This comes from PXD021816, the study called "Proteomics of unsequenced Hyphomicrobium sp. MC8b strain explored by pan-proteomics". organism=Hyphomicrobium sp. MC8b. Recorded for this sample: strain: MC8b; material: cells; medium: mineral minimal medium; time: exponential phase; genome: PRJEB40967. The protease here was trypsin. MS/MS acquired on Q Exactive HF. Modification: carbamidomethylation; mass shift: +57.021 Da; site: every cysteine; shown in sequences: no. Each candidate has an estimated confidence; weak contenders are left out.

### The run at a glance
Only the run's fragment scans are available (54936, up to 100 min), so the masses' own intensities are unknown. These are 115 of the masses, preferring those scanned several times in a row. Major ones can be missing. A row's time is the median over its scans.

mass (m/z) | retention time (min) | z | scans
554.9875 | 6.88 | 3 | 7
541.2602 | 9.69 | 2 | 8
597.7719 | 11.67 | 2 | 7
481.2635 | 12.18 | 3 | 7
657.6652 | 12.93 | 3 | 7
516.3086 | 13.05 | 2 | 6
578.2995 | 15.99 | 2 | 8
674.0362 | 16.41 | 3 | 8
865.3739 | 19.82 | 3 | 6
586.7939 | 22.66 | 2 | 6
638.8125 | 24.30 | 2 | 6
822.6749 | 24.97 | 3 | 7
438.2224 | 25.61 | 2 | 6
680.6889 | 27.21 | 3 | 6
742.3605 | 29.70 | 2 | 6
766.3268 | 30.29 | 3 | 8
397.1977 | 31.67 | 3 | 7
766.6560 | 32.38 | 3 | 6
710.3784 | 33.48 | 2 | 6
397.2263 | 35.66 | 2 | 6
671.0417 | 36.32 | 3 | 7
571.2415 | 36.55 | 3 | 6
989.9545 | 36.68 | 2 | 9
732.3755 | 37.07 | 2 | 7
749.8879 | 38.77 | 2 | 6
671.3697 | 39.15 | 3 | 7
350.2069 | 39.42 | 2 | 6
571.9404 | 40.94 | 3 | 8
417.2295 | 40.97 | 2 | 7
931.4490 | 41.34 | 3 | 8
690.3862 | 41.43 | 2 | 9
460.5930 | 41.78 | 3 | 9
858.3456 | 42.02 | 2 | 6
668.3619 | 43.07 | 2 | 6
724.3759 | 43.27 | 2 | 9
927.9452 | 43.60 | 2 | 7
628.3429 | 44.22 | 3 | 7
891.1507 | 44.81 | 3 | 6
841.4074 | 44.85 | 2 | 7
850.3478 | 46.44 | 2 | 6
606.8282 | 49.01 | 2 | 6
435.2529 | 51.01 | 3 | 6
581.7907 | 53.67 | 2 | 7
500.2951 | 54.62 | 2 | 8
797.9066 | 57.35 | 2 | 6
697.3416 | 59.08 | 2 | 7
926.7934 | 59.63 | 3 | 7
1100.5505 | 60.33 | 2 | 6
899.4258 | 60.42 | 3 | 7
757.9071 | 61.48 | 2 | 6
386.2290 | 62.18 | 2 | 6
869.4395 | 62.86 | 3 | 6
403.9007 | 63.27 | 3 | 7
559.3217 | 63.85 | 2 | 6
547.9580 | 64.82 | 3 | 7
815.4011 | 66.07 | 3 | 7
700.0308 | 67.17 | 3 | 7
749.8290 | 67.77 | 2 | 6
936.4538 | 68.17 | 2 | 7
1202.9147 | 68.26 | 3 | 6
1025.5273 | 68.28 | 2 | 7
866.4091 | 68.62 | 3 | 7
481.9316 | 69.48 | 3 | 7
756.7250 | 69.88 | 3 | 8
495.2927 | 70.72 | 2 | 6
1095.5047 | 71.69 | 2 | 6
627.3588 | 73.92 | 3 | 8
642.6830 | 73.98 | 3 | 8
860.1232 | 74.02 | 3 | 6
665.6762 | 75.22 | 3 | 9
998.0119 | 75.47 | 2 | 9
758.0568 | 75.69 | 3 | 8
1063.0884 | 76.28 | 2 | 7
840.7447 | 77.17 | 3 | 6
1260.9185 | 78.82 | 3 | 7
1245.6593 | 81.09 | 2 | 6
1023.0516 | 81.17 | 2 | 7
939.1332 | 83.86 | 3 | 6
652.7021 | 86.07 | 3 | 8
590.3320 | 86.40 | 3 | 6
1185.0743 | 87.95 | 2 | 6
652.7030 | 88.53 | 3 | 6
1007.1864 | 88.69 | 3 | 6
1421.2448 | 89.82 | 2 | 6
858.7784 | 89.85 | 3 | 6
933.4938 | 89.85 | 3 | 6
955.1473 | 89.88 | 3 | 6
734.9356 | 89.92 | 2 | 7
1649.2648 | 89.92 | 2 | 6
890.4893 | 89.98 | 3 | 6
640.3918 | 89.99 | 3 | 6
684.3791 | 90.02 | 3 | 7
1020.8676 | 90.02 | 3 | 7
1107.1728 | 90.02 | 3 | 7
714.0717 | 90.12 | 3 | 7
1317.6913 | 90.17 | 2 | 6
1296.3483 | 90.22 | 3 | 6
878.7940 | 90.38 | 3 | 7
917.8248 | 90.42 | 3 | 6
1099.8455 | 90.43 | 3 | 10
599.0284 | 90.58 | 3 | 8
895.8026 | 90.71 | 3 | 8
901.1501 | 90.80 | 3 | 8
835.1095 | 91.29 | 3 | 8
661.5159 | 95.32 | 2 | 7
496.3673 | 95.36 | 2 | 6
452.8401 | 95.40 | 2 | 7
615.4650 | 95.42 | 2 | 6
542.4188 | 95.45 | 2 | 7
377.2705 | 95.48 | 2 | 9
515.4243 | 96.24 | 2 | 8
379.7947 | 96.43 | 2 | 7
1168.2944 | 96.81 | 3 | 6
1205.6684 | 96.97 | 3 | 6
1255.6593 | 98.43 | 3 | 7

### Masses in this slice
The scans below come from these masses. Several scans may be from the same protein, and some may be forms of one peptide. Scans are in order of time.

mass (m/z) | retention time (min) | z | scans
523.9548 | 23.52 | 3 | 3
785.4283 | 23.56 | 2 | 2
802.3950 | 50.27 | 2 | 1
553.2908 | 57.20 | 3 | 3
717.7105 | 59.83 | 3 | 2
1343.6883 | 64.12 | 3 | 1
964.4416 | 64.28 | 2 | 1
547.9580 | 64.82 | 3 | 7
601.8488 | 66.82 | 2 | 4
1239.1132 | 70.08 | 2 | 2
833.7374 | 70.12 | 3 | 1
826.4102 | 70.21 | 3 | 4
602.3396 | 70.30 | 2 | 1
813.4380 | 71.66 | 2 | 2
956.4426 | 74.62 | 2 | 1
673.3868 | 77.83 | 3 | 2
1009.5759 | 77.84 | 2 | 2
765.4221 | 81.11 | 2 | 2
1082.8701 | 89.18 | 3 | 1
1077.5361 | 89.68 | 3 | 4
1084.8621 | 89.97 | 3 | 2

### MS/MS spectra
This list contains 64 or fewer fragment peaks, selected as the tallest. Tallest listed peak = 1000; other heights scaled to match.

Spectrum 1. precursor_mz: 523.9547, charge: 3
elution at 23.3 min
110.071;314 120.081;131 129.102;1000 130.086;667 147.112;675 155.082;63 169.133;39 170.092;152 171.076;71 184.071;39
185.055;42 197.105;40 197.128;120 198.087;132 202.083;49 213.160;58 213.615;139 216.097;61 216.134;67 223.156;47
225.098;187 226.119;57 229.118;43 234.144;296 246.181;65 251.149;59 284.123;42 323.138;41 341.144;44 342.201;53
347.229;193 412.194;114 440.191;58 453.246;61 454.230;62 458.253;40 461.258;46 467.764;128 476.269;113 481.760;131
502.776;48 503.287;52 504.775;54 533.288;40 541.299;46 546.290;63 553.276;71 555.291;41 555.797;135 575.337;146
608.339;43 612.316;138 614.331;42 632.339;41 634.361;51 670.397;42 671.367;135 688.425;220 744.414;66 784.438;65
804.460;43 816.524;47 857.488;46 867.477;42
Sequence: GGTSHLGRPVFNTVK, 0.99
Source protein: Succinate--CoA ligase [ADP-forming] subunit alpha (sucD, A0A1I7NRM8, Hyphomicrobium facile)
Assigned peaks:
m/z 147.112: y1
m/z 246.181: y2
m/z 347.229: y3
m/z 608.339: y5
m/z 804.460: y7
m/z 634.361: y11++
m/z 216.097: b3
m/z 440.191: b5
m/z 553.276: b6
m/z 481.760: b10++
m/z 555.291: b11++
m/z 612.316: b12++
m/z 129.102: y1-H2O
m/z 130.086: y1-NH3
m/z 198.087: b3-H2O
m/z 546.290: b11-H2O++
m/z 412.194: a5
m/z 110.071: imm H
m/z 120.081: imm F

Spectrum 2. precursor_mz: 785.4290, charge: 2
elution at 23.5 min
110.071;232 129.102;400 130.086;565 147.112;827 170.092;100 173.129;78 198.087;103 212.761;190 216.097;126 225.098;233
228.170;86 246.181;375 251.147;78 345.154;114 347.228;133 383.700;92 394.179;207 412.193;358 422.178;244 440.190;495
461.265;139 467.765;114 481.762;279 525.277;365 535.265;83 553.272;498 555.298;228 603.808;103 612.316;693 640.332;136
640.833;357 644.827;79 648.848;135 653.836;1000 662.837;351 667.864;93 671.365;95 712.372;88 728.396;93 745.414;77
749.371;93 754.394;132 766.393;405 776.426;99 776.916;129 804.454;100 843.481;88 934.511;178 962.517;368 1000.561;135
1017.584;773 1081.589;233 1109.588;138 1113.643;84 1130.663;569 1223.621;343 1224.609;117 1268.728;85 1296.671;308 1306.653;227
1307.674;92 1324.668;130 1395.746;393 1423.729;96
Same neutral mass as scan 1, in a different charge state and at about the same time. Recurring here: that scan's b6, b10++, b11++, b12++, y1, y2, y3 and y7.
Sequence: GGTSHLGRPVFNTVK, 0.99
Source protein: Succinate--CoA ligase [ADP-forming] subunit alpha (sucD, A0A1I7NRM8, Hyphomicrobium facile)
Assigned peaks:
m/z 147.112: y1
m/z 246.181: y2
m/z 347.228: y3
m/z 461.265: y4
m/z 804.454: y7
m/z 1017.584: y9
m/z 1130.663: y10
m/z 728.396: y13++
m/z 216.097: b3
m/z 440.190: b5
m/z 553.272: b6
m/z 766.393: b8
m/z 383.700: b8++
m/z 962.517: b10
m/z 481.762: b10++
m/z 1109.588: b11
m/z 555.298: b11++
m/z 1223.621: b12
m/z 612.316: b12++
m/z 1324.668: b13
m/z 662.837: b13++
m/z 1423.729: b14
m/z 712.372: b14++
m/z 129.102: y1-H2O
m/z 130.086: y1-NH3
m/z 228.170: y2-H2O
m/z 1000.561: y9-NH3
m/z 1113.643: y10-NH3
m/z 198.087: b3-H2O
m/z 422.178: b5-H2O
m/z 535.265: b6-H2O
m/z 749.371: b8-NH3
m/z 603.808: b12-NH3++
m/z 1306.653: b13-H2O
m/z 653.836: b13-H2O++
m/z 412.193: a5
m/z 525.277: a6
m/z 1081.589: a11
m/z 1296.671: a13
m/z 1395.746: a14
m/z 776.426: prec-H2O++
m/z 776.916: prec-NH3++
m/z 225.098: int. SH
m/z 251.147: int. HL
m/z 110.071: imm H

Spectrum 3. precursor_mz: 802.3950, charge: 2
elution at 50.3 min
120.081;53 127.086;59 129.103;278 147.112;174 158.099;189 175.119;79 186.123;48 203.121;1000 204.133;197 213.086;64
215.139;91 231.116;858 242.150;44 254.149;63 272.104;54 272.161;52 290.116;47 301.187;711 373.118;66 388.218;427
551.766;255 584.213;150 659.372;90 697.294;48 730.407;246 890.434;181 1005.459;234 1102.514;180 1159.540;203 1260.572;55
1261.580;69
Sequence: MVLTGPN[Deamidated]CAGTISPGK, 0.99
Source protein: Succinate--CoA ligase [ADP-forming] subunit alpha (sucD, A0A1I7NRM8, Hyphomicrobium facile)
Assigned peaks:
m/z 147.112: y1
m/z 204.133: y2
m/z 301.187: y3
m/z 388.218: y4
m/z 659.372: y7
m/z 730.407: y8
m/z 890.434: y9
m/z 1005.459: y10
m/z 1102.514: y11
m/z 551.766: y11++
m/z 1159.540: y12
m/z 1260.572: y13
m/z 231.116: b2
m/z 129.103: y1-H2O
m/z 186.123: y2-H2O
m/z 203.121: a2
m/z 213.086: int. PN[Deamidated]
m/z 215.139: int. LT
m/z 254.149: int. LTG-H2O
m/z 272.161: int. LTG
m/z 373.118: int. PN[Deamidated]C
m/z 1261.580: y13 iso1

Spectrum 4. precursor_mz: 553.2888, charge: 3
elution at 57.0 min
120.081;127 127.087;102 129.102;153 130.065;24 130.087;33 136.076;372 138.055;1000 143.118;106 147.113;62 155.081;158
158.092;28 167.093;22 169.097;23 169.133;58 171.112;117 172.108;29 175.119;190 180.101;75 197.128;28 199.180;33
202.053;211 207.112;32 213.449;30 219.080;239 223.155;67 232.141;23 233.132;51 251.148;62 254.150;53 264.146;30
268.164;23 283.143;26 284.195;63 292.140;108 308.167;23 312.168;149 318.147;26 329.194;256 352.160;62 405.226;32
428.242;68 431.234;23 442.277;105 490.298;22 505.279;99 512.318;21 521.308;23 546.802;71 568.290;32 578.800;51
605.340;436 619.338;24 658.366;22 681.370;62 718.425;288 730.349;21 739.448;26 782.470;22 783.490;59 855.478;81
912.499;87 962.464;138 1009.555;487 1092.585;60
Sequence: AM[Oxidation]LGIM[Oxidation]PGHIYLPGR, 0.99
Source protein: Succinate--CoA ligase [ADP-forming] subunit alpha (sucD, A0A1I7NRM8, Hyphomicrobium facile)
Assigned peaks:
m/z 175.119: y1
m/z 232.141: y2
m/z 329.194: y3
m/z 442.277: y4
m/z 605.340: y5
m/z 718.425: y6
m/z 855.478: y7
m/z 428.242: y7++
m/z 912.499: y8
m/z 1009.555: y9
m/z 505.279: y9++
m/z 578.800: y10++
m/z 219.080: b2
m/z 158.092: y1-NH3
m/z 312.168: y3-NH3
m/z 546.802: y10-CH4SO++
m/z 155.081: b2-CH4SO
m/z 268.164: b3-CH4SO
m/z 143.118: int. LG-CO
m/z 171.112: int. LG
m/z 223.155: int. HI-CO
m/z 251.148: int. HI
m/z 284.195: int. LGI
m/z 292.140: int. PGH
m/z 318.147: int. M[Oxidation]LG
m/z 405.226: int. PGHI
m/z 431.234: int. M[Oxidation]LGI
m/z 568.290: int. PGHIY
m/z 681.370: int. PGHIYL
m/z 136.076: imm Y

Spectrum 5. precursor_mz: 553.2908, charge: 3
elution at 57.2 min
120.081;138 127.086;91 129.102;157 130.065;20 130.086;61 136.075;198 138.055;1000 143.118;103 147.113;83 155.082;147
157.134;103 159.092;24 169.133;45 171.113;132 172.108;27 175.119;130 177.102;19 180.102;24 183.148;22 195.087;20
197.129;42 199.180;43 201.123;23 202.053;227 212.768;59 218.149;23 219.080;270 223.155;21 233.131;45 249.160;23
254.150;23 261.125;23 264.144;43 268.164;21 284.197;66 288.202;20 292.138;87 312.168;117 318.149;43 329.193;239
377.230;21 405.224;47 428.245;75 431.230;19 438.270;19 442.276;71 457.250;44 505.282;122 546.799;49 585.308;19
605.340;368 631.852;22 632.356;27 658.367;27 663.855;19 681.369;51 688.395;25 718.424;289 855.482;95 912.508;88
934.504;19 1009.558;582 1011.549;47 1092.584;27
The same precursor as scan 4 and at about the same time. The peaks in common include scan 4's y4, y5, y6, y7, y7++, y8, y9 and y9++.
Sequence: AM[Oxidation]LGIM[Oxidation]PGHIYLPGR, 0.99
Source protein: Succinate--CoA ligase [ADP-forming] subunit alpha (sucD, A0A1I7NRM8, Hyphomicrobium facile)
Assigned peaks:
m/z 175.119: y1
m/z 329.193: y3
m/z 442.276: y4
m/z 605.340: y5
m/z 718.424: y6
m/z 855.482: y7
m/z 428.245: y7++
m/z 912.508: y8
m/z 1009.558: y9
m/z 505.282: y9++
m/z 663.855: y12++
m/z 219.080: b2
m/z 312.168: y3-NH3
m/z 631.852: y12-CH4SO++
m/z 155.082: b2-CH4SO
m/z 268.164: b3-CH4SO
m/z 438.270: b5-CH4SO
m/z 585.308: b6-CH4SO
m/z 143.118: int. LG-CO
m/z 171.113: int. LG
m/z 195.087: int. GH
m/z 233.131: int. M[Oxidation]L-CO
m/z 261.125: int. M[Oxidation]L
m/z 284.197: int. LGI
m/z 292.138: int. PGH
m/z 318.149: int. M[Oxidation]LG
m/z 405.224: int. PGHI
m/z 431.230: int. M[Oxidation]LGI
m/z 681.369: int. PGHIYL
m/z 136.075: imm Y
m/z 632.356: y12-CH4SO++ iso1

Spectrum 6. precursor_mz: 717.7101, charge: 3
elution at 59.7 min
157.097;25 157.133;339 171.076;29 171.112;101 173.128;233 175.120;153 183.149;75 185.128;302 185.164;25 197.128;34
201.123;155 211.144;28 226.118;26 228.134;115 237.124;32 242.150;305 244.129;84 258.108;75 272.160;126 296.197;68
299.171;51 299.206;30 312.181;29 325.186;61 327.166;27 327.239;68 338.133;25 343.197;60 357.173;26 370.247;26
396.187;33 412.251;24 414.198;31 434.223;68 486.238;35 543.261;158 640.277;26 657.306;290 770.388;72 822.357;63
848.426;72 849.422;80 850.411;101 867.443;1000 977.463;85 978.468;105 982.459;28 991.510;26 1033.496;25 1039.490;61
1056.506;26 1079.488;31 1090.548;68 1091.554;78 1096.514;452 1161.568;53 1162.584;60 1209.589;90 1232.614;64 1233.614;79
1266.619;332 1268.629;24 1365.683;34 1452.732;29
Sequence: ALGIGVSTSVGIGGDPINGSSHR, 0.99
Source protein: Succinate--CoA ligase [ADP-forming] subunit alpha (sucD, A0A1I7NRM8, Hyphomicrobium facile)
Assigned peaks:
m/z 175.120: y1
m/z 312.181: y2
m/z 486.238: y4
m/z 543.261: y5
m/z 657.306: y6
m/z 770.388: y7
m/z 867.443: y8
m/z 434.223: y8++
m/z 982.459: y9
m/z 1039.490: y10
m/z 1096.514: y11
m/z 1209.589: y12
m/z 1266.619: y13
m/z 1365.683: y14
m/z 1452.732: y15
m/z 185.128: b2
m/z 242.150: b3
m/z 412.251: b5
m/z 640.277: y6-NH3
m/z 849.422: y8-H2O
m/z 850.411: y8-NH3
m/z 1079.488: y11-NH3
m/z 157.133: a2
m/z 157.097: int. GV
m/z 171.112: int. LG
m/z 183.149: int. PI-CO
m/z 211.144: int. PI
m/z 226.118: int. GVS-H2O
m/z 228.134: int. IN
m/z 244.129: int. GVS
m/z 325.186: int. PIN
Probable co-eluting peptide: SIAALEEVMRADK (2+, m/z 716.88): b2 201.123, b3 272.160, b4 343.197, y7 848.426, y9 1090.548

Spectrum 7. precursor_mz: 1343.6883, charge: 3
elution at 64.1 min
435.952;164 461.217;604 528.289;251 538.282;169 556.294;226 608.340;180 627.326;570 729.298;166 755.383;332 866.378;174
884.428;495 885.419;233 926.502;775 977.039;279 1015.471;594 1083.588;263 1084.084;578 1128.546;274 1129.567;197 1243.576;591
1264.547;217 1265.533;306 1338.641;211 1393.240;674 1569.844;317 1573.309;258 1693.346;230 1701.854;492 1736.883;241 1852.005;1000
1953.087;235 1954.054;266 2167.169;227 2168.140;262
Sequence: IGTFHAQEMIDYGSNVVGGVTPGKGGTSHLGRPVFNTVK selected as M+1, 0.90
Source protein: Succinate--CoA ligase [ADP-forming] subunit alpha (sucD, A0A1I7NRM8, Hyphomicrobium facile)
Assigned peaks:
m/z 608.340: y5
m/z 1569.844: y15
m/z 1852.005: y18
m/z 926.502: y18++
m/z 1953.087: y19
m/z 977.039: y19++
m/z 1083.588: y22++
m/z 1393.240: y28++
m/z 1736.883: y34++
m/z 556.294: b5
m/z 627.326: b6
m/z 755.383: b7
m/z 884.428: b8
m/z 1015.471: b9
m/z 1128.546: b10
m/z 1243.576: b11
m/z 538.282: b5-H2O
m/z 1701.854: b34-H2O++
m/z 528.289: a5
m/z 1084.084: y22++ iso1

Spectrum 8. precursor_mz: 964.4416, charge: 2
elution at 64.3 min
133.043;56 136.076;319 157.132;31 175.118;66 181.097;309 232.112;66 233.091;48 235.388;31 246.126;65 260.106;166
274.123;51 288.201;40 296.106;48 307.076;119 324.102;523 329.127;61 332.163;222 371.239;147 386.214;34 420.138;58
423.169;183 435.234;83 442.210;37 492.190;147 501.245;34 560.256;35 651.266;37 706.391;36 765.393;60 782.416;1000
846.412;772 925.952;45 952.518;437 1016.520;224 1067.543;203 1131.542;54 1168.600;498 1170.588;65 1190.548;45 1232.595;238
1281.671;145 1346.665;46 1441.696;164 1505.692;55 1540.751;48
Sequence: YCVCITDGIPAQDM[Oxidation]IR, 0.99
Source protein: Succinate--CoA ligase [ADP-forming] subunit alpha (sucD, A0A1I7NRM8, Hyphomicrobium facile)
Assigned peaks:
m/z 175.118: y1
m/z 288.201: y2
m/z 435.234: y3
m/z 846.412: y7
m/z 1016.520: y9
m/z 1131.542: y10
m/z 1232.595: y11
m/z 1505.692: y13
m/z 324.102: b2
m/z 423.169: b3
m/z 371.239: y3-CH4SO
m/z 782.416: y7-CH4SO
m/z 952.518: y9-CH4SO
m/z 1067.543: y10-CH4SO
m/z 1168.600: y11-CH4SO
m/z 1281.671: y12-CH4SO
m/z 296.106: a2
m/z 420.138: int. CVC
m/z 133.043: imm C(cam)
m/z 136.076: imm Y

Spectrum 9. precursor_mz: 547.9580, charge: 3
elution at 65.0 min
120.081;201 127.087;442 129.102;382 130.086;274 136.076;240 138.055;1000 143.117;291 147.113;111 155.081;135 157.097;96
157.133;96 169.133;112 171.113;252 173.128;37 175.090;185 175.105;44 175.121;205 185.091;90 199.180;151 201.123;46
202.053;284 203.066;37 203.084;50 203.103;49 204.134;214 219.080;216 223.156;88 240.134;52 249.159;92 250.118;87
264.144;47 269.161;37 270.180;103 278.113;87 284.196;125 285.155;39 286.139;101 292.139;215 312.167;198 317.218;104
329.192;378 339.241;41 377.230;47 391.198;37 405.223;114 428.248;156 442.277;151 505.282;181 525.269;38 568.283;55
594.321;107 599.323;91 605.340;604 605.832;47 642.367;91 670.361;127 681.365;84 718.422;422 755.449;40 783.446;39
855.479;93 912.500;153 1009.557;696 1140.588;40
Compared with scan 4, this peptide measures about 15.99 Da lighter. Shared peaks include that scan's y4, y5, y6, y7, y7++, y8, y9 and y9++.
Sequence: AM[Oxidation]LGIMPGHIYLPGR, 0.98
Source protein: Succinate--CoA ligase [ADP-forming] subunit alpha (sucD, A0A1I7NRM8, Hyphomicrobium facile)
Assigned peaks:
m/z 175.121: y1
m/z 329.192: y3
m/z 442.277: y4
m/z 605.340: y5
m/z 718.422: y6
m/z 855.479: y7
m/z 428.248: y7++
m/z 912.500: y8
m/z 1009.557: y9
m/z 505.282: y9++
m/z 1140.588: y10
m/z 219.080: b2
m/z 312.167: y3-NH3
m/z 155.081: b2-CH4SO
m/z 284.196: int. LGI
m/z 292.139: int. PGH
m/z 405.223: int. PGHI
m/z 568.283: int. PGHIY
m/z 136.076: imm Y

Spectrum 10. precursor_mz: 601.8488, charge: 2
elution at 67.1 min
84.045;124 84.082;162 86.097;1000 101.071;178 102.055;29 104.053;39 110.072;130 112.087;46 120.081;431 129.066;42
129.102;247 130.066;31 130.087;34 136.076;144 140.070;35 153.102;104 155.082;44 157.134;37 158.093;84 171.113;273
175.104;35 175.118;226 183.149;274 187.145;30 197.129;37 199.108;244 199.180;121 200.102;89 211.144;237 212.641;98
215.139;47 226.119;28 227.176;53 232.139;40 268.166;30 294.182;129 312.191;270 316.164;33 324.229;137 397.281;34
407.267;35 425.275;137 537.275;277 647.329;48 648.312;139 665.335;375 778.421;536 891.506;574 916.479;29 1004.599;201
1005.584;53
Sequence: TPILIQGFTGR, 0.99
Source protein: Succinate--CoA ligase [ADP-forming] subunit alpha (sucD, A0A1I7NRM8, Hyphomicrobium facile)
Assigned peaks:
m/z 175.118: y1
m/z 232.139: y2
m/z 537.275: y5
m/z 665.335: y6
m/z 778.421: y7
m/z 891.506: y8
m/z 1004.599: y9
m/z 199.108: b2
m/z 312.191: b3
m/z 425.275: b4
m/z 158.093: y1-NH3
m/z 316.164: y3-NH3
m/z 647.329: y6-H2O
m/z 648.312: y6-NH3
m/z 294.182: b3-H2O
m/z 407.267: b4-H2O
m/z 171.113: a2
m/z 397.281: a4
m/z 183.149: int. PI-CO
m/z 199.180: int. IL-CO
m/z 211.144: int. PI
m/z 227.176: int. IL
m/z 324.229: int. PIL
m/z 84.045: imm Q-NH3
m/z 86.097: imm L/I
m/z 101.071: imm Q
m/z 112.087: imm R-NH3
m/z 120.081: imm F

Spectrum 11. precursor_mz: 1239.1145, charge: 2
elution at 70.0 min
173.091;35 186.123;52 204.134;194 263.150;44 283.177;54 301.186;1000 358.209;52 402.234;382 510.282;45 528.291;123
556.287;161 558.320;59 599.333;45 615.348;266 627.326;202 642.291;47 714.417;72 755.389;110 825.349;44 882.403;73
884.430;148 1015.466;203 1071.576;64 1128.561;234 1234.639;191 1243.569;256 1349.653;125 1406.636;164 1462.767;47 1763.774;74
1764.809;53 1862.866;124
Sequence: IGTFHAQEMIDYGSNVVGGVTPGK, 0.99
Source protein: Succinate--CoA ligase [ADP-forming] subunit alpha (sucD, A0A1I7NRM8, Hyphomicrobium facile)
Assigned peaks:
m/z 204.134: y2
m/z 301.186: y3
m/z 402.234: y4
m/z 558.320: y6
m/z 615.348: y7
m/z 714.417: y8
m/z 1071.576: y12
m/z 1234.639: y13
m/z 1349.653: y14
m/z 1462.767: y15
m/z 556.287: b5
m/z 627.326: b6
m/z 755.389: b7
m/z 884.430: b8
m/z 1015.466: b9
m/z 1128.561: b10
m/z 1243.569: b11
m/z 1406.636: b12
m/z 1763.774: b16
m/z 882.403: b16++
m/z 1862.866: b17
m/z 186.123: y2-H2O
m/z 283.177: y3-H2O
m/z 528.291: a5
m/z 599.333: a6

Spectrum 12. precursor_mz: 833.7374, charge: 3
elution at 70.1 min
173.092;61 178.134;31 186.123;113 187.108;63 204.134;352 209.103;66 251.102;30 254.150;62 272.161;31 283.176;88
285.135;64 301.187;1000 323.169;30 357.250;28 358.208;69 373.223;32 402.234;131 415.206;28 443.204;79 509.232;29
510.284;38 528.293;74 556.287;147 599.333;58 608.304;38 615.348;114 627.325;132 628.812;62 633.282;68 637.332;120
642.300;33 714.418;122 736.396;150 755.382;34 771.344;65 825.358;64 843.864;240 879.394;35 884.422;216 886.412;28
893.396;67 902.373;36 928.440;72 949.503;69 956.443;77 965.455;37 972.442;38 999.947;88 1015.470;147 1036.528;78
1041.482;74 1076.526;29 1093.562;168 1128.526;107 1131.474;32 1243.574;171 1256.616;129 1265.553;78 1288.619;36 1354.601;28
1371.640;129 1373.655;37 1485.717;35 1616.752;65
Sequence: unknown

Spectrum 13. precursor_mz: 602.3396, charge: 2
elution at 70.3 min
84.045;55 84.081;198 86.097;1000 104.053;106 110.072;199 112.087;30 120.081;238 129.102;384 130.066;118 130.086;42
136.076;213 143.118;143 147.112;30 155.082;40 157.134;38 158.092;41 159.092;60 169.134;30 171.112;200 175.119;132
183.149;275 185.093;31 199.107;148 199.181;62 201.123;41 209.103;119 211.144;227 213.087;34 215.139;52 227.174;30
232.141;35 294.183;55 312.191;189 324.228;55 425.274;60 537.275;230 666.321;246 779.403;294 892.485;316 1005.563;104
Compared with scan 10, this peptide measures about 0.98 Da heavier. Shared peaks include scan 10's b2, b3, b4, y1, y2 and y5. Moved by the same mass: that scan's y6 to 666.321, y7 to 779.403, y8 to 892.485, y9 to 1005.563.
Sequence: TPILIQ[Deamidated]GFTGR, 0.99
Source protein: Succinate--CoA ligase [ADP-forming] subunit alpha (sucD, A0A1I7NRM8, Hyphomicrobium facile)
Assigned peaks:
m/z 175.119: y1
m/z 232.141: y2
m/z 537.275: y5
m/z 666.321: y6
m/z 779.403: y7
m/z 892.485: y8
m/z 1005.563: y9
m/z 199.107: b2
m/z 312.191: b3
m/z 425.274: b4
m/z 158.092: y1-NH3
m/z 294.183: b3-H2O
m/z 171.112: a2
m/z 183.149: int. PI-CO
m/z 199.181: int. IL-CO
m/z 211.144: int. PI
m/z 227.174: int. IL
m/z 324.228: int. PIL
m/z 86.097: imm L/I
m/z 112.087: imm R-NH3
m/z 120.081: imm F

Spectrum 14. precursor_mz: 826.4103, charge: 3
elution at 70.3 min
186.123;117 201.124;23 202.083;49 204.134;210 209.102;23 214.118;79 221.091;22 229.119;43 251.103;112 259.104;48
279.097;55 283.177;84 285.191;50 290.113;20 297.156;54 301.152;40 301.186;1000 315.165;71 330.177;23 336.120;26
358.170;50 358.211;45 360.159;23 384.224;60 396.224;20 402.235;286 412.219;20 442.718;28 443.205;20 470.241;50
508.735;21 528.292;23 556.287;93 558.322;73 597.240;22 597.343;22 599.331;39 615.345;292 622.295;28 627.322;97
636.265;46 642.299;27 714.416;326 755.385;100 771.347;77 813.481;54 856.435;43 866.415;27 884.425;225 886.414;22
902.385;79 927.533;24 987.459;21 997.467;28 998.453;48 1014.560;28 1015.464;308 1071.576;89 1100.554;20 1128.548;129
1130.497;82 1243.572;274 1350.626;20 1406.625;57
The same neutral mass as scan 11, in a different charge state and at about the same time. The peaks in common include that scan's b12, y2, y3, y4, y6, y7, y8 and y12.
Sequence: IGTFHAQEMIDYGSNVVGGVTPGK, 0.99
Source protein: Succinate--CoA ligase [ADP-forming] subunit alpha (sucD, A0A1I7NRM8, Hyphomicrobium facile)
Assigned peaks:
m/z 204.134: y2
m/z 301.186: y3
m/z 402.235: y4
m/z 558.322: y6
m/z 615.345: y7
m/z 714.416: y8
m/z 813.481: y9
m/z 927.533: y10
m/z 1014.560: y11
m/z 1071.576: y12
m/z 556.287: b5
m/z 627.322: b6
m/z 755.385: b7
m/z 884.425: b8
m/z 442.718: b8++
m/z 1015.464: b9
m/z 1128.548: b10
m/z 1243.572: b11
m/z 622.295: b11++
m/z 1406.625: b12
m/z 186.123: y2-H2O
m/z 283.177: y3-H2O
m/z 384.224: y4-H2O
m/z 597.343: y7-H2O
m/z 866.415: b8-H2O
m/z 997.467: b9-H2O
m/z 998.453: b9-NH3
m/z 528.292: a5
m/z 599.331: a6
m/z 856.435: a8
m/z 1100.554: a10
m/z 201.124: int. VT
m/z 202.083: int. SN
m/z 209.102: int. HA
m/z 214.118: int. NV
m/z 221.091: int. YG
m/z 229.119: int. ID
m/z 251.103: int. DY-CO
m/z 259.104: int. GSN
m/z 279.097: int. DY
m/z 301.152: int. SNV
m/z 315.165: int. GGVT
m/z 336.120: int. DYG
m/z 358.170: int. GSNV
m/z 360.159: int. MID
m/z 443.205: int. GTFH

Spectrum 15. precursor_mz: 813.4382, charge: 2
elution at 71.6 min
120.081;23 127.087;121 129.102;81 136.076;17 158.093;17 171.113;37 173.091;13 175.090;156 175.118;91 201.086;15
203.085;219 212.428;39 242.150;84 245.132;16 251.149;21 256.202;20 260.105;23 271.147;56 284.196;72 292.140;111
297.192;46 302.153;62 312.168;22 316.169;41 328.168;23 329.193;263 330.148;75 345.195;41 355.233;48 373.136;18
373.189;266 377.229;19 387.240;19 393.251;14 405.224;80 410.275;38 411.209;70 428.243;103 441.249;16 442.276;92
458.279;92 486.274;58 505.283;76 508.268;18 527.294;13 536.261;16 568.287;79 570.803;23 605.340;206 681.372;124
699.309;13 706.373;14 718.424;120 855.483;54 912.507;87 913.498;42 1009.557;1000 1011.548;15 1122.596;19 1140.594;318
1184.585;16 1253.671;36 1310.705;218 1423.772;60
Relative to scan 9, this peptide measures about 15.99 Da lighter. Recurring here: that scan's y5, y6, y7, y7++, y8, y9, y9++ and y10. Moved by the same mass: that scan's b2 to 203.085.
Sequence: AMLGIMPGHIYLPGR, 0.99
Source protein: Succinate--CoA ligase [ADP-forming] subunit alpha (sucD, A0A1I7NRM8, Hyphomicrobium facile)
Assigned peaks:
m/z 175.118: y1
m/z 329.193: y3
m/z 442.276: y4
m/z 605.340: y5
m/z 718.424: y6
m/z 855.483: y7
m/z 428.243: y7++
m/z 912.507: y8
m/z 1009.557: y9
m/z 505.283: y9++
m/z 1140.594: y10
m/z 570.803: y10++
m/z 1253.671: y11
m/z 1310.705: y12
m/z 1423.772: y13
m/z 203.085: b2
m/z 316.169: b3
m/z 373.189: b4
m/z 486.274: b5
m/z 1184.585: b11
m/z 158.093: y1-NH3
m/z 312.168: y3-NH3
m/z 175.090: a2
m/z 345.195: a4
m/z 458.279: a5
m/z 171.113: int. LG
m/z 245.132: int. ML
m/z 251.149: int. HI
m/z 284.196: int. LGI
m/z 292.140: int. PGH
m/z 302.153: int. MLG
m/z 405.224: int. PGHI
m/z 527.294: int. HIYL
m/z 568.287: int. PGHIY
m/z 681.372: int. PGHIYL
m/z 136.076: imm Y

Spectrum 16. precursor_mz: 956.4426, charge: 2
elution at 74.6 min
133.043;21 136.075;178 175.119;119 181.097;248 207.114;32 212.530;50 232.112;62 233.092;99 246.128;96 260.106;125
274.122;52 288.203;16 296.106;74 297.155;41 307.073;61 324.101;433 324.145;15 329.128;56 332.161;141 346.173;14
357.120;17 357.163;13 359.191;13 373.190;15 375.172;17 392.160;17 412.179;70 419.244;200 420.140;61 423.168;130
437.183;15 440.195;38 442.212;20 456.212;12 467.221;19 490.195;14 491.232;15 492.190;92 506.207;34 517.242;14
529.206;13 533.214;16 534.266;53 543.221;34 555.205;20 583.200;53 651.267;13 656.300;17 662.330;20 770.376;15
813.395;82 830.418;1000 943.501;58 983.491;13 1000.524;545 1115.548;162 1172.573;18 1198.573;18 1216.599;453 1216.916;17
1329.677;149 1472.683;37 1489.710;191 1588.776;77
Compared with scan 8, the neutral mass is about 16.00 Da lighter. Shared peaks include that scan's b2, b3, y1 and y2. Moved by the same mass: scan 8's y3 to 419.244, y7 to 830.418, y9 to 1000.524, y10 to 1115.548, y11 to 1216.599.
Sequence: YCVCITDGIPAQDMIR, 0.99
Source protein: Succinate--CoA ligase [ADP-forming] subunit alpha (sucD, A0A1I7NRM8, Hyphomicrobium facile)
Assigned peaks:
m/z 175.119: y1
m/z 288.203: y2
m/z 419.244: y3
m/z 534.266: y4
m/z 662.330: y5
m/z 830.418: y7
m/z 943.501: y8
m/z 1000.524: y9
m/z 1115.548: y10
m/z 1216.599: y11
m/z 1329.677: y12
m/z 1489.710: y13
m/z 1588.776: y14
m/z 324.101: b2
m/z 423.168: b3
m/z 583.200: b4
m/z 517.242: y4-NH3
m/z 813.395: y7-NH3
m/z 983.491: y9-NH3
m/z 1472.683: y13-NH3
m/z 296.106: a2
m/z 555.205: a4
m/z 232.112: int. CV-CO
m/z 246.128: int. CI-CO
m/z 260.106: int. CV
m/z 274.122: int. CI
m/z 297.155: int. PAQ
m/z 373.190: int. VCI
m/z 375.172: int. CIT
m/z 412.179: int. PAQD
m/z 490.195: int. CITD
m/z 543.221: int. PAQDM
m/z 133.043: imm C(cam)
m/z 136.075: imm Y

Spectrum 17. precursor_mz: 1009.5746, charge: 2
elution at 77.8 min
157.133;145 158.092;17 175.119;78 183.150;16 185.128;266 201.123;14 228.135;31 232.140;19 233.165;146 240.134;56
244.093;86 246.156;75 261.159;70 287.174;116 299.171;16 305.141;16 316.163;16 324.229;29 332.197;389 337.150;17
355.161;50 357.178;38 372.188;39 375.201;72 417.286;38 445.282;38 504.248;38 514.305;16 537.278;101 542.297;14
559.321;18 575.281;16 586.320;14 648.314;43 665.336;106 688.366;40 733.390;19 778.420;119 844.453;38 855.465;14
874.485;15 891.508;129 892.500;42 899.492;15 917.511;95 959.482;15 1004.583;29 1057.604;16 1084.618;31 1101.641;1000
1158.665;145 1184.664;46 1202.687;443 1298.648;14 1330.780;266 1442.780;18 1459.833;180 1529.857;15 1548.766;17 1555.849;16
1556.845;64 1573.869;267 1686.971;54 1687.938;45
Against scan 10, this peptide measures about 815.45 Da heavier. The peaks in common include scan 10's y1, y2, y5, y6, y7, y8 and y9.
Sequence: AIFINEKTPILIQGFTGR, 0.99
Source protein: Succinate--CoA ligase [ADP-forming] subunit alpha (sucD, A0A1I7NRM8, Hyphomicrobium facile)
Assigned peaks:
m/z 175.119: y1
m/z 232.140: y2
m/z 537.278: y5
m/z 665.336: y6
m/z 778.420: y7
m/z 891.508: y8
m/z 1004.583: y9
m/z 1101.641: y10
m/z 1202.687: y11
m/z 1330.780: y12
m/z 1459.833: y13
m/z 1573.869: y14
m/z 185.128: b2
m/z 332.197: b3
m/z 445.282: b4
m/z 559.321: b5
m/z 688.366: b6
m/z 917.511: b8
m/z 158.092: y1-NH3
m/z 316.163: y3-NH3
m/z 648.314: y6-NH3
m/z 874.485: y8-NH3
m/z 1084.618: y10-NH3
m/z 1555.849: y14-H2O
m/z 1556.845: y14-NH3
m/z 542.297: b5-NH3
m/z 899.492: b8-H2O
m/z 157.133: a2
m/z 417.286: a4
m/z 228.135: int. IN
m/z 233.165: int. IF-CO
m/z 244.093: int. NE
m/z 261.159: int. IF
m/z 299.171: int. IQG
m/z 324.229: int. PIL
m/z 357.178: int. INE
m/z 372.188: int. NEK
m/z 375.201: int. FIN
m/z 504.248: int. FINE

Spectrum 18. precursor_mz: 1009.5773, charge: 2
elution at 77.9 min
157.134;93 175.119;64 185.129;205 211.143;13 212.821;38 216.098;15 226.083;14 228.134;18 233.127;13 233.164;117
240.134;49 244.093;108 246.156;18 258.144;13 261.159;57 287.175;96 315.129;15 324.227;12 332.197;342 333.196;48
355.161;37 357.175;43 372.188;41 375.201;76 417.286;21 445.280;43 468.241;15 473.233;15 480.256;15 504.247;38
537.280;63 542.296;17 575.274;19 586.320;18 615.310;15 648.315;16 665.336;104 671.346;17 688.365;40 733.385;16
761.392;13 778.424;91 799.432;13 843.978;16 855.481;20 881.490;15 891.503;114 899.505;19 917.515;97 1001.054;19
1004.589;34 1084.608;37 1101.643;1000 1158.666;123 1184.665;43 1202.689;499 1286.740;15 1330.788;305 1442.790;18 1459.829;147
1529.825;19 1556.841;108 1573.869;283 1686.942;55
Same precursor as scan 17 and at about the same time. Recurring here: scan 17's y7, y8, y9, y10, y11, y12, y13 and y14.
Sequence: AIFINEKTPILIQGFTGR, 0.99
Source protein: Succinate--CoA ligase [ADP-forming] subunit alpha (sucD, A0A1I7NRM8, Hyphomicrobium facile)
Assigned peaks:
m/z 175.119: y1
m/z 480.256: y4
m/z 537.280: y5
m/z 665.336: y6
m/z 778.424: y7
m/z 891.503: y8
m/z 1004.589: y9
m/z 1101.643: y10
m/z 1202.689: y11
m/z 1330.788: y12
m/z 1459.829: y13
m/z 1573.869: y14
m/z 1686.942: y15
m/z 843.978: y15++
m/z 185.129: b2
m/z 332.197: b3
m/z 445.280: b4
m/z 688.365: b6
m/z 917.515: b8
m/z 648.315: y6-NH3
m/z 761.392: y7-NH3
m/z 1084.608: y10-NH3
m/z 1184.665: y11-H2O
m/z 1442.790: y13-NH3
m/z 1556.841: y14-NH3
m/z 542.296: b5-NH3
m/z 671.346: b6-NH3
m/z 799.432: b7-NH3
m/z 899.505: b8-H2O
m/z 157.134: a2
m/z 417.286: a4
m/z 1001.054: prec-NH3++
m/z 211.143: int. PI
m/z 216.098: int. NE-CO
m/z 226.083: int. NE-H2O
m/z 228.134: int. IN
m/z 233.164: int. IF-CO
m/z 240.134: int. EK-H2O
m/z 244.093: int. NE
m/z 258.144: int. EK
m/z 261.159: int. IF
m/z 324.227: int. PIL
m/z 357.175: int. INE
m/z 372.188: int. NEK
m/z 375.201: int. FIN
m/z 473.233: int. NEKT
m/z 504.247: int. FINE

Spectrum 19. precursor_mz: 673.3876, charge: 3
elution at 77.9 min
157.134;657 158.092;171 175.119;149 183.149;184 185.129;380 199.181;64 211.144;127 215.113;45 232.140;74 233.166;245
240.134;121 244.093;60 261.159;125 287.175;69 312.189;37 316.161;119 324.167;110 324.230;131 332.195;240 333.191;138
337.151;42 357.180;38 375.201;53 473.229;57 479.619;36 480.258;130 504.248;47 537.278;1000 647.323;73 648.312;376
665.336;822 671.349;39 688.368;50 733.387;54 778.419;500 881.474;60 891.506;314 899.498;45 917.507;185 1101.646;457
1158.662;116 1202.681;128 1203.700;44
The same neutral mass as scan 18, in a different charge state and at about the same time. Recurring here: scan 18's y1, y4, y5, y6, y7, y8, y10 and y11.
Sequence: AIFINEKTPILIQGFTGR, 0.99
Source protein: Succinate--CoA ligase [ADP-forming] subunit alpha (sucD, A0A1I7NRM8, Hyphomicrobium facile)
Assigned peaks:
m/z 175.119: y1
m/z 232.140: y2
m/z 333.191: y3
m/z 480.258: y4
m/z 537.278: y5
m/z 665.336: y6
m/z 778.419: y7
m/z 891.506: y8
m/z 1101.646: y10
m/z 1202.681: y11
m/z 185.129: b2
m/z 332.195: b3
m/z 688.368: b6
m/z 917.507: b8
m/z 158.092: y1-NH3
m/z 215.113: y2-NH3
m/z 316.161: y3-NH3
m/z 647.323: y6-H2O
m/z 648.312: y6-NH3
m/z 324.167: y6-H2O++
m/z 671.349: b6-NH3
m/z 899.498: b8-H2O
m/z 157.134: a2
m/z 183.149: int. PI-CO
m/z 211.144: int. PI
m/z 233.166: int. IF-CO
m/z 244.093: int. NE
m/z 261.159: int. IF
m/z 312.189: int. TPI
m/z 324.230: int. PIL
m/z 375.201: int. FIN
m/z 504.248: int. FINE

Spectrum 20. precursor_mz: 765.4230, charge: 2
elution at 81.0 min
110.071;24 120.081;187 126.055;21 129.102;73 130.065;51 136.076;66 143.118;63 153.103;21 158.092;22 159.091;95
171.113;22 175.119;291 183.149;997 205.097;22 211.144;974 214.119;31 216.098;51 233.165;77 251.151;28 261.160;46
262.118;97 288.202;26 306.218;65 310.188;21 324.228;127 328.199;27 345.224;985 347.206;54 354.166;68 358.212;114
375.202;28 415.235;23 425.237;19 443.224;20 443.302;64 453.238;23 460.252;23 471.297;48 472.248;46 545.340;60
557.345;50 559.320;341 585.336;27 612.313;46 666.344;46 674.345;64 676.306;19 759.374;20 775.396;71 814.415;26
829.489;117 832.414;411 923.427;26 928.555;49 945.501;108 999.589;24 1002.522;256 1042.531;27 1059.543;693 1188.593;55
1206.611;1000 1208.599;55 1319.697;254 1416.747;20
Sequence: IPM[Oxidation]GLSISVGVDGLR, 0.65
Source protein: General secretion pathway protein M (SAMN04488557_1284, A0A1I7N4I7, Hyphomicrobium facile), if the peptide is right
Assigned peaks:
m/z 175.119: y1
m/z 288.202: y2
m/z 345.224: y3
m/z 460.252: y4
m/z 559.320: y5
m/z 358.212: y7++
m/z 1319.697: y13
m/z 1416.747: y14
m/z 211.144: b2
m/z 158.092: y1-NH3
m/z 328.199: y3-NH3
m/z 443.224: y4-NH3
m/z 183.149: a2
m/z 143.118: int. GL-CO
m/z 171.113: int. GL

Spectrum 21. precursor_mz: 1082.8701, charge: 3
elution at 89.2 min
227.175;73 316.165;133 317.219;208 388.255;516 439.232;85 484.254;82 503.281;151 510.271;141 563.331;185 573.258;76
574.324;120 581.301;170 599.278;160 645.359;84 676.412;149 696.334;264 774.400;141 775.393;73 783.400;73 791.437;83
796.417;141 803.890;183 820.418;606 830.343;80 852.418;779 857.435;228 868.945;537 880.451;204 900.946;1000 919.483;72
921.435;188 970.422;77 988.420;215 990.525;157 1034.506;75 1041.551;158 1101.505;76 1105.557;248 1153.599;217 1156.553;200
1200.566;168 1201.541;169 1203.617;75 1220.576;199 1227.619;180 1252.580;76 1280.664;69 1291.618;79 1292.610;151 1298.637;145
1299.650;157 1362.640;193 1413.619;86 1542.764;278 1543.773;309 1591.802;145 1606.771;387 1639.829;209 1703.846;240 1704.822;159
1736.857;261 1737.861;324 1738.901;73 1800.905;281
Sequence: GAVDETGAEASIVFVPPPFAADAIM[Oxidation]EAADAGIK, 0.99
Source protein: a variant or close relative of Succinate--CoA ligase [ADP-forming] subunit alpha (sucD, A0A1I7NRM8, Hyphomicrobium facile)
Assigned peaks:
m/z 317.219: y3
m/z 388.255: y4
m/z 503.281: y5
m/z 574.324: y6
m/z 645.359: y7
m/z 774.400: y8
m/z 921.435: y9
m/z 1034.506: y10
m/z 1105.557: y11
m/z 1220.576: y12
m/z 1291.618: y13
m/z 1362.640: y14
m/z 1606.771: y16
m/z 803.890: y16++
m/z 1703.846: y17
m/z 852.418: y17++
m/z 1800.905: y18
m/z 900.946: y18++
m/z 573.258: b6
m/z 830.343: b9
m/z 988.420: b11
m/z 1101.505: b12
m/z 1200.566: b13
m/z 1543.773: b16
m/z 1737.861: b18
m/z 857.435: y9-CH4SO
m/z 1041.551: y11-CH4SO
m/z 1227.619: y13-CH4SO
m/z 1639.829: y17-CH4SO
m/z 820.418: y17-CH4SO++
m/z 868.945: y18-CH4SO++
m/z 970.422: b11-H2O
m/z 316.165: int. PFA
m/z 439.232: int. PPPF
m/z 484.254: int. PPFAA
m/z 510.271: int. PPPFA
m/z 599.278: int. PPFAAD

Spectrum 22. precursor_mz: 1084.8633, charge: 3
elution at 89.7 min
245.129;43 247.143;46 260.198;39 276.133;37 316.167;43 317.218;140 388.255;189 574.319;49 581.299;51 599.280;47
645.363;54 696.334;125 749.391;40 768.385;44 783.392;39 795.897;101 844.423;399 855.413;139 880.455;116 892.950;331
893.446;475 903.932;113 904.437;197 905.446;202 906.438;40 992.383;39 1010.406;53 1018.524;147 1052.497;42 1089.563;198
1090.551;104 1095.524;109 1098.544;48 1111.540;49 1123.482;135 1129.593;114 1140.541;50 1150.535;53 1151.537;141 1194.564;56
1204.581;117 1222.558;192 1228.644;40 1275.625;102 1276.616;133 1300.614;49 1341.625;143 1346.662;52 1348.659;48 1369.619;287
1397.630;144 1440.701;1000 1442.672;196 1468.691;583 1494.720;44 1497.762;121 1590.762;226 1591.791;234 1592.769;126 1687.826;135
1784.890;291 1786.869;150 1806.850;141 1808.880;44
Compared with scan 21, the neutral mass is about 5.98 Da heavier. The peaks in common include that scan's y3, y4, y6 and y7.
Sequence: GAVDETGAEASIVFVPPPFAADAIMEAADAGIK with a sodium ion in place of a proton (+21.982 Da); the site is not settled, 0.90
Source protein: a variant or close relative of Succinate--CoA ligase [ADP-forming] subunit alpha (sucD, A0A1I7NRM8, Hyphomicrobium facile)
Assigned peaks:
m/z 260.198: y2
m/z 317.218: y3
m/z 388.255: y4
m/z 574.319: y6
m/z 645.363: y7
m/z 905.446: y9
m/z 1018.524: y10
m/z 1089.563: y11
m/z 1204.581: y12
m/z 1275.625: y13
m/z 1346.662: y14
m/z 1590.762: y16
m/z 795.897: y16++
m/z 1687.826: y17
m/z 844.423: y17++
m/z 1784.890: y18
m/z 892.950: y18++
m/z 1010.406: b11
m/z 1123.482: b12
m/z 1222.558: b13
m/z 1369.619: b14
m/z 1468.691: b15
m/z 992.383: b11-H2O
m/z 1194.564: a13
m/z 1341.625: a14
m/z 1440.701: a15
m/z 245.129: int. PF
m/z 247.143: int. VF
m/z 316.167: int. PFA
m/z 599.280: int. PPFAAD
m/z 893.446: y18++ iso1

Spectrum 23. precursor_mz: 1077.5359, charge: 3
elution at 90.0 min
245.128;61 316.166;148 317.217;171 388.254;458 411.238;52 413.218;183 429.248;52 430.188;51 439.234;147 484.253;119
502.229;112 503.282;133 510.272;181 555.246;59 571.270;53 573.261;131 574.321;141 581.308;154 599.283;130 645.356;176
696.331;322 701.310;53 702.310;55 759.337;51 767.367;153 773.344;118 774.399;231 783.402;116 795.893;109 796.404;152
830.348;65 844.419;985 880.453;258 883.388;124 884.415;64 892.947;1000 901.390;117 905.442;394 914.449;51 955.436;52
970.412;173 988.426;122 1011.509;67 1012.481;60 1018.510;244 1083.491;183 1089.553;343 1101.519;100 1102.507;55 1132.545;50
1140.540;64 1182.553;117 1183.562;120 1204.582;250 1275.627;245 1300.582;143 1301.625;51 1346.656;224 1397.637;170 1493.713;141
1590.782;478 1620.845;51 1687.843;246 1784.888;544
Relative to scan 21, this peptide measures about 16.00 Da lighter. Recurring here: scan 21's b11, b12, y3, y4, y5, y6, y7 and y8. Moved by the same mass: scan 21's y9 to 905.442, y10 to 1018.510, y11 to 1089.553, y12 to 1204.582, y13 to 1275.627.
Sequence: GAVDETGAEASIVFVPPPFAADAIMEAADAGIK, 0.99
Source protein: a variant or close relative of Succinate--CoA ligase [ADP-forming] subunit alpha (sucD, A0A1I7NRM8, Hyphomicrobium facile)
Assigned peaks:
m/z 317.217: y3
m/z 388.254: y4
m/z 503.282: y5
m/z 574.321: y6
m/z 645.356: y7
m/z 774.399: y8
m/z 905.442: y9
m/z 1018.510: y10
m/z 1089.553: y11
m/z 1204.582: y12
m/z 1275.627: y13
m/z 1346.656: y14
m/z 1493.713: y15
m/z 1590.782: y16
m/z 795.893: y16++
m/z 1687.843: y17
m/z 844.419: y17++
m/z 1784.888: y18
m/z 892.947: y18++
m/z 573.261: b6
m/z 701.310: b8
m/z 830.348: b9
m/z 901.390: b10
m/z 988.426: b11
m/z 1101.519: b12
m/z 555.246: b6-H2O
m/z 883.388: b10-H2O
m/z 970.412: b11-H2O
m/z 1083.491: b12-H2O
m/z 1182.553: b13-H2O
m/z 245.128: int. PF
m/z 316.166: int. PFA
m/z 413.218: int. PPFA
m/z 439.234: int. PPPF
m/z 484.253: int. PPFAA
m/z 502.229: int. PFAAD
m/z 510.272: int. PPPFA
m/z 581.308: int. PPPFAA
m/z 599.283: int. PPFAAD
m/z 1183.562: b13-H2O iso1

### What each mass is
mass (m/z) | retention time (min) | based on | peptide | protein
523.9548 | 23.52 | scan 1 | GGTSHLGRPVFNTVK | sucD
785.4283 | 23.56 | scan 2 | GGTSHLGRPVFNTVK | sucD
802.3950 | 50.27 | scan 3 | MVLTGPN[Deamidated]CAGTISPGK | sucD
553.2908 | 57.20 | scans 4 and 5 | AM[Oxidation]LGIM[Oxidation]PGHIYLPGR | sucD
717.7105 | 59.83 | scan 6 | ALGIGVSTSVGIGGDPINGSSHR | sucD
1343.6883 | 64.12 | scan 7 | IGTFHAQEMIDYGSNVVGGVTPGKGGTSHLGRPVFNTVK selected as M+1 | sucD
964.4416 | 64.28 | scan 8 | YCVCITDGIPAQDM[Oxidation]IR | sucD
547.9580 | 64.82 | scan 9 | AM[Oxidation]LGIMPGHIYLPGR | sucD
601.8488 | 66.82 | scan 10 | TPILIQGFTGR | sucD
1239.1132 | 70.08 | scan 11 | IGTFHAQEMIDYGSNVVGGVTPGK | sucD
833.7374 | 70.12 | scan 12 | unknown | -
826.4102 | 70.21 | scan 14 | IGTFHAQEMIDYGSNVVGGVTPGK | sucD
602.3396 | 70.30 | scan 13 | TPILIQ[Deamidated]GFTGR | sucD
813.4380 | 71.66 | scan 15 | AMLGIMPGHIYLPGR | sucD
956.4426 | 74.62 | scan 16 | YCVCITDGIPAQDMIR | sucD
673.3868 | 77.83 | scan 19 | AIFINEKTPILIQGFTGR | sucD
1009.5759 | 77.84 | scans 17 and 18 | AIFINEKTPILIQGFTGR | sucD
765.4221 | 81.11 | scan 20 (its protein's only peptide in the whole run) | IPM[Oxidation]GLSISVGVDGLR (uncertain) | General secretion pathway protein M (A0A1I7N4I7), if the peptide is right (rests on one peptide)
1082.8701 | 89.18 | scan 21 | GAVDETGAEASIVFVPPPFAADAIM[Oxidation]EAADAGIK | a variant or close relative of sucD
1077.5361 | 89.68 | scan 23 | GAVDETGAEASIVFVPPPFAADAIMEAADAGIK | a variant or close relative of sucD
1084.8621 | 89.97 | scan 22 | GAVDETGAEASIVFVPPPFAADAIMEAADAGIK plus a sodium ion in place of a proton (+21.982 Da), site not determined | a variant or close relative of sucD

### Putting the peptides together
- Scans 1, 2, 3, 4, 5, 6, 7, 8, 9, 10, 11, 13, 14, 15, 16, 17, 18, 19, 21, 22 and 23: 10 peptides of Succinate--CoA ligase [ADP-forming] subunit alpha (sucD, A0A1I7NRM8, Hyphomicrobium facile) or of its close relatives.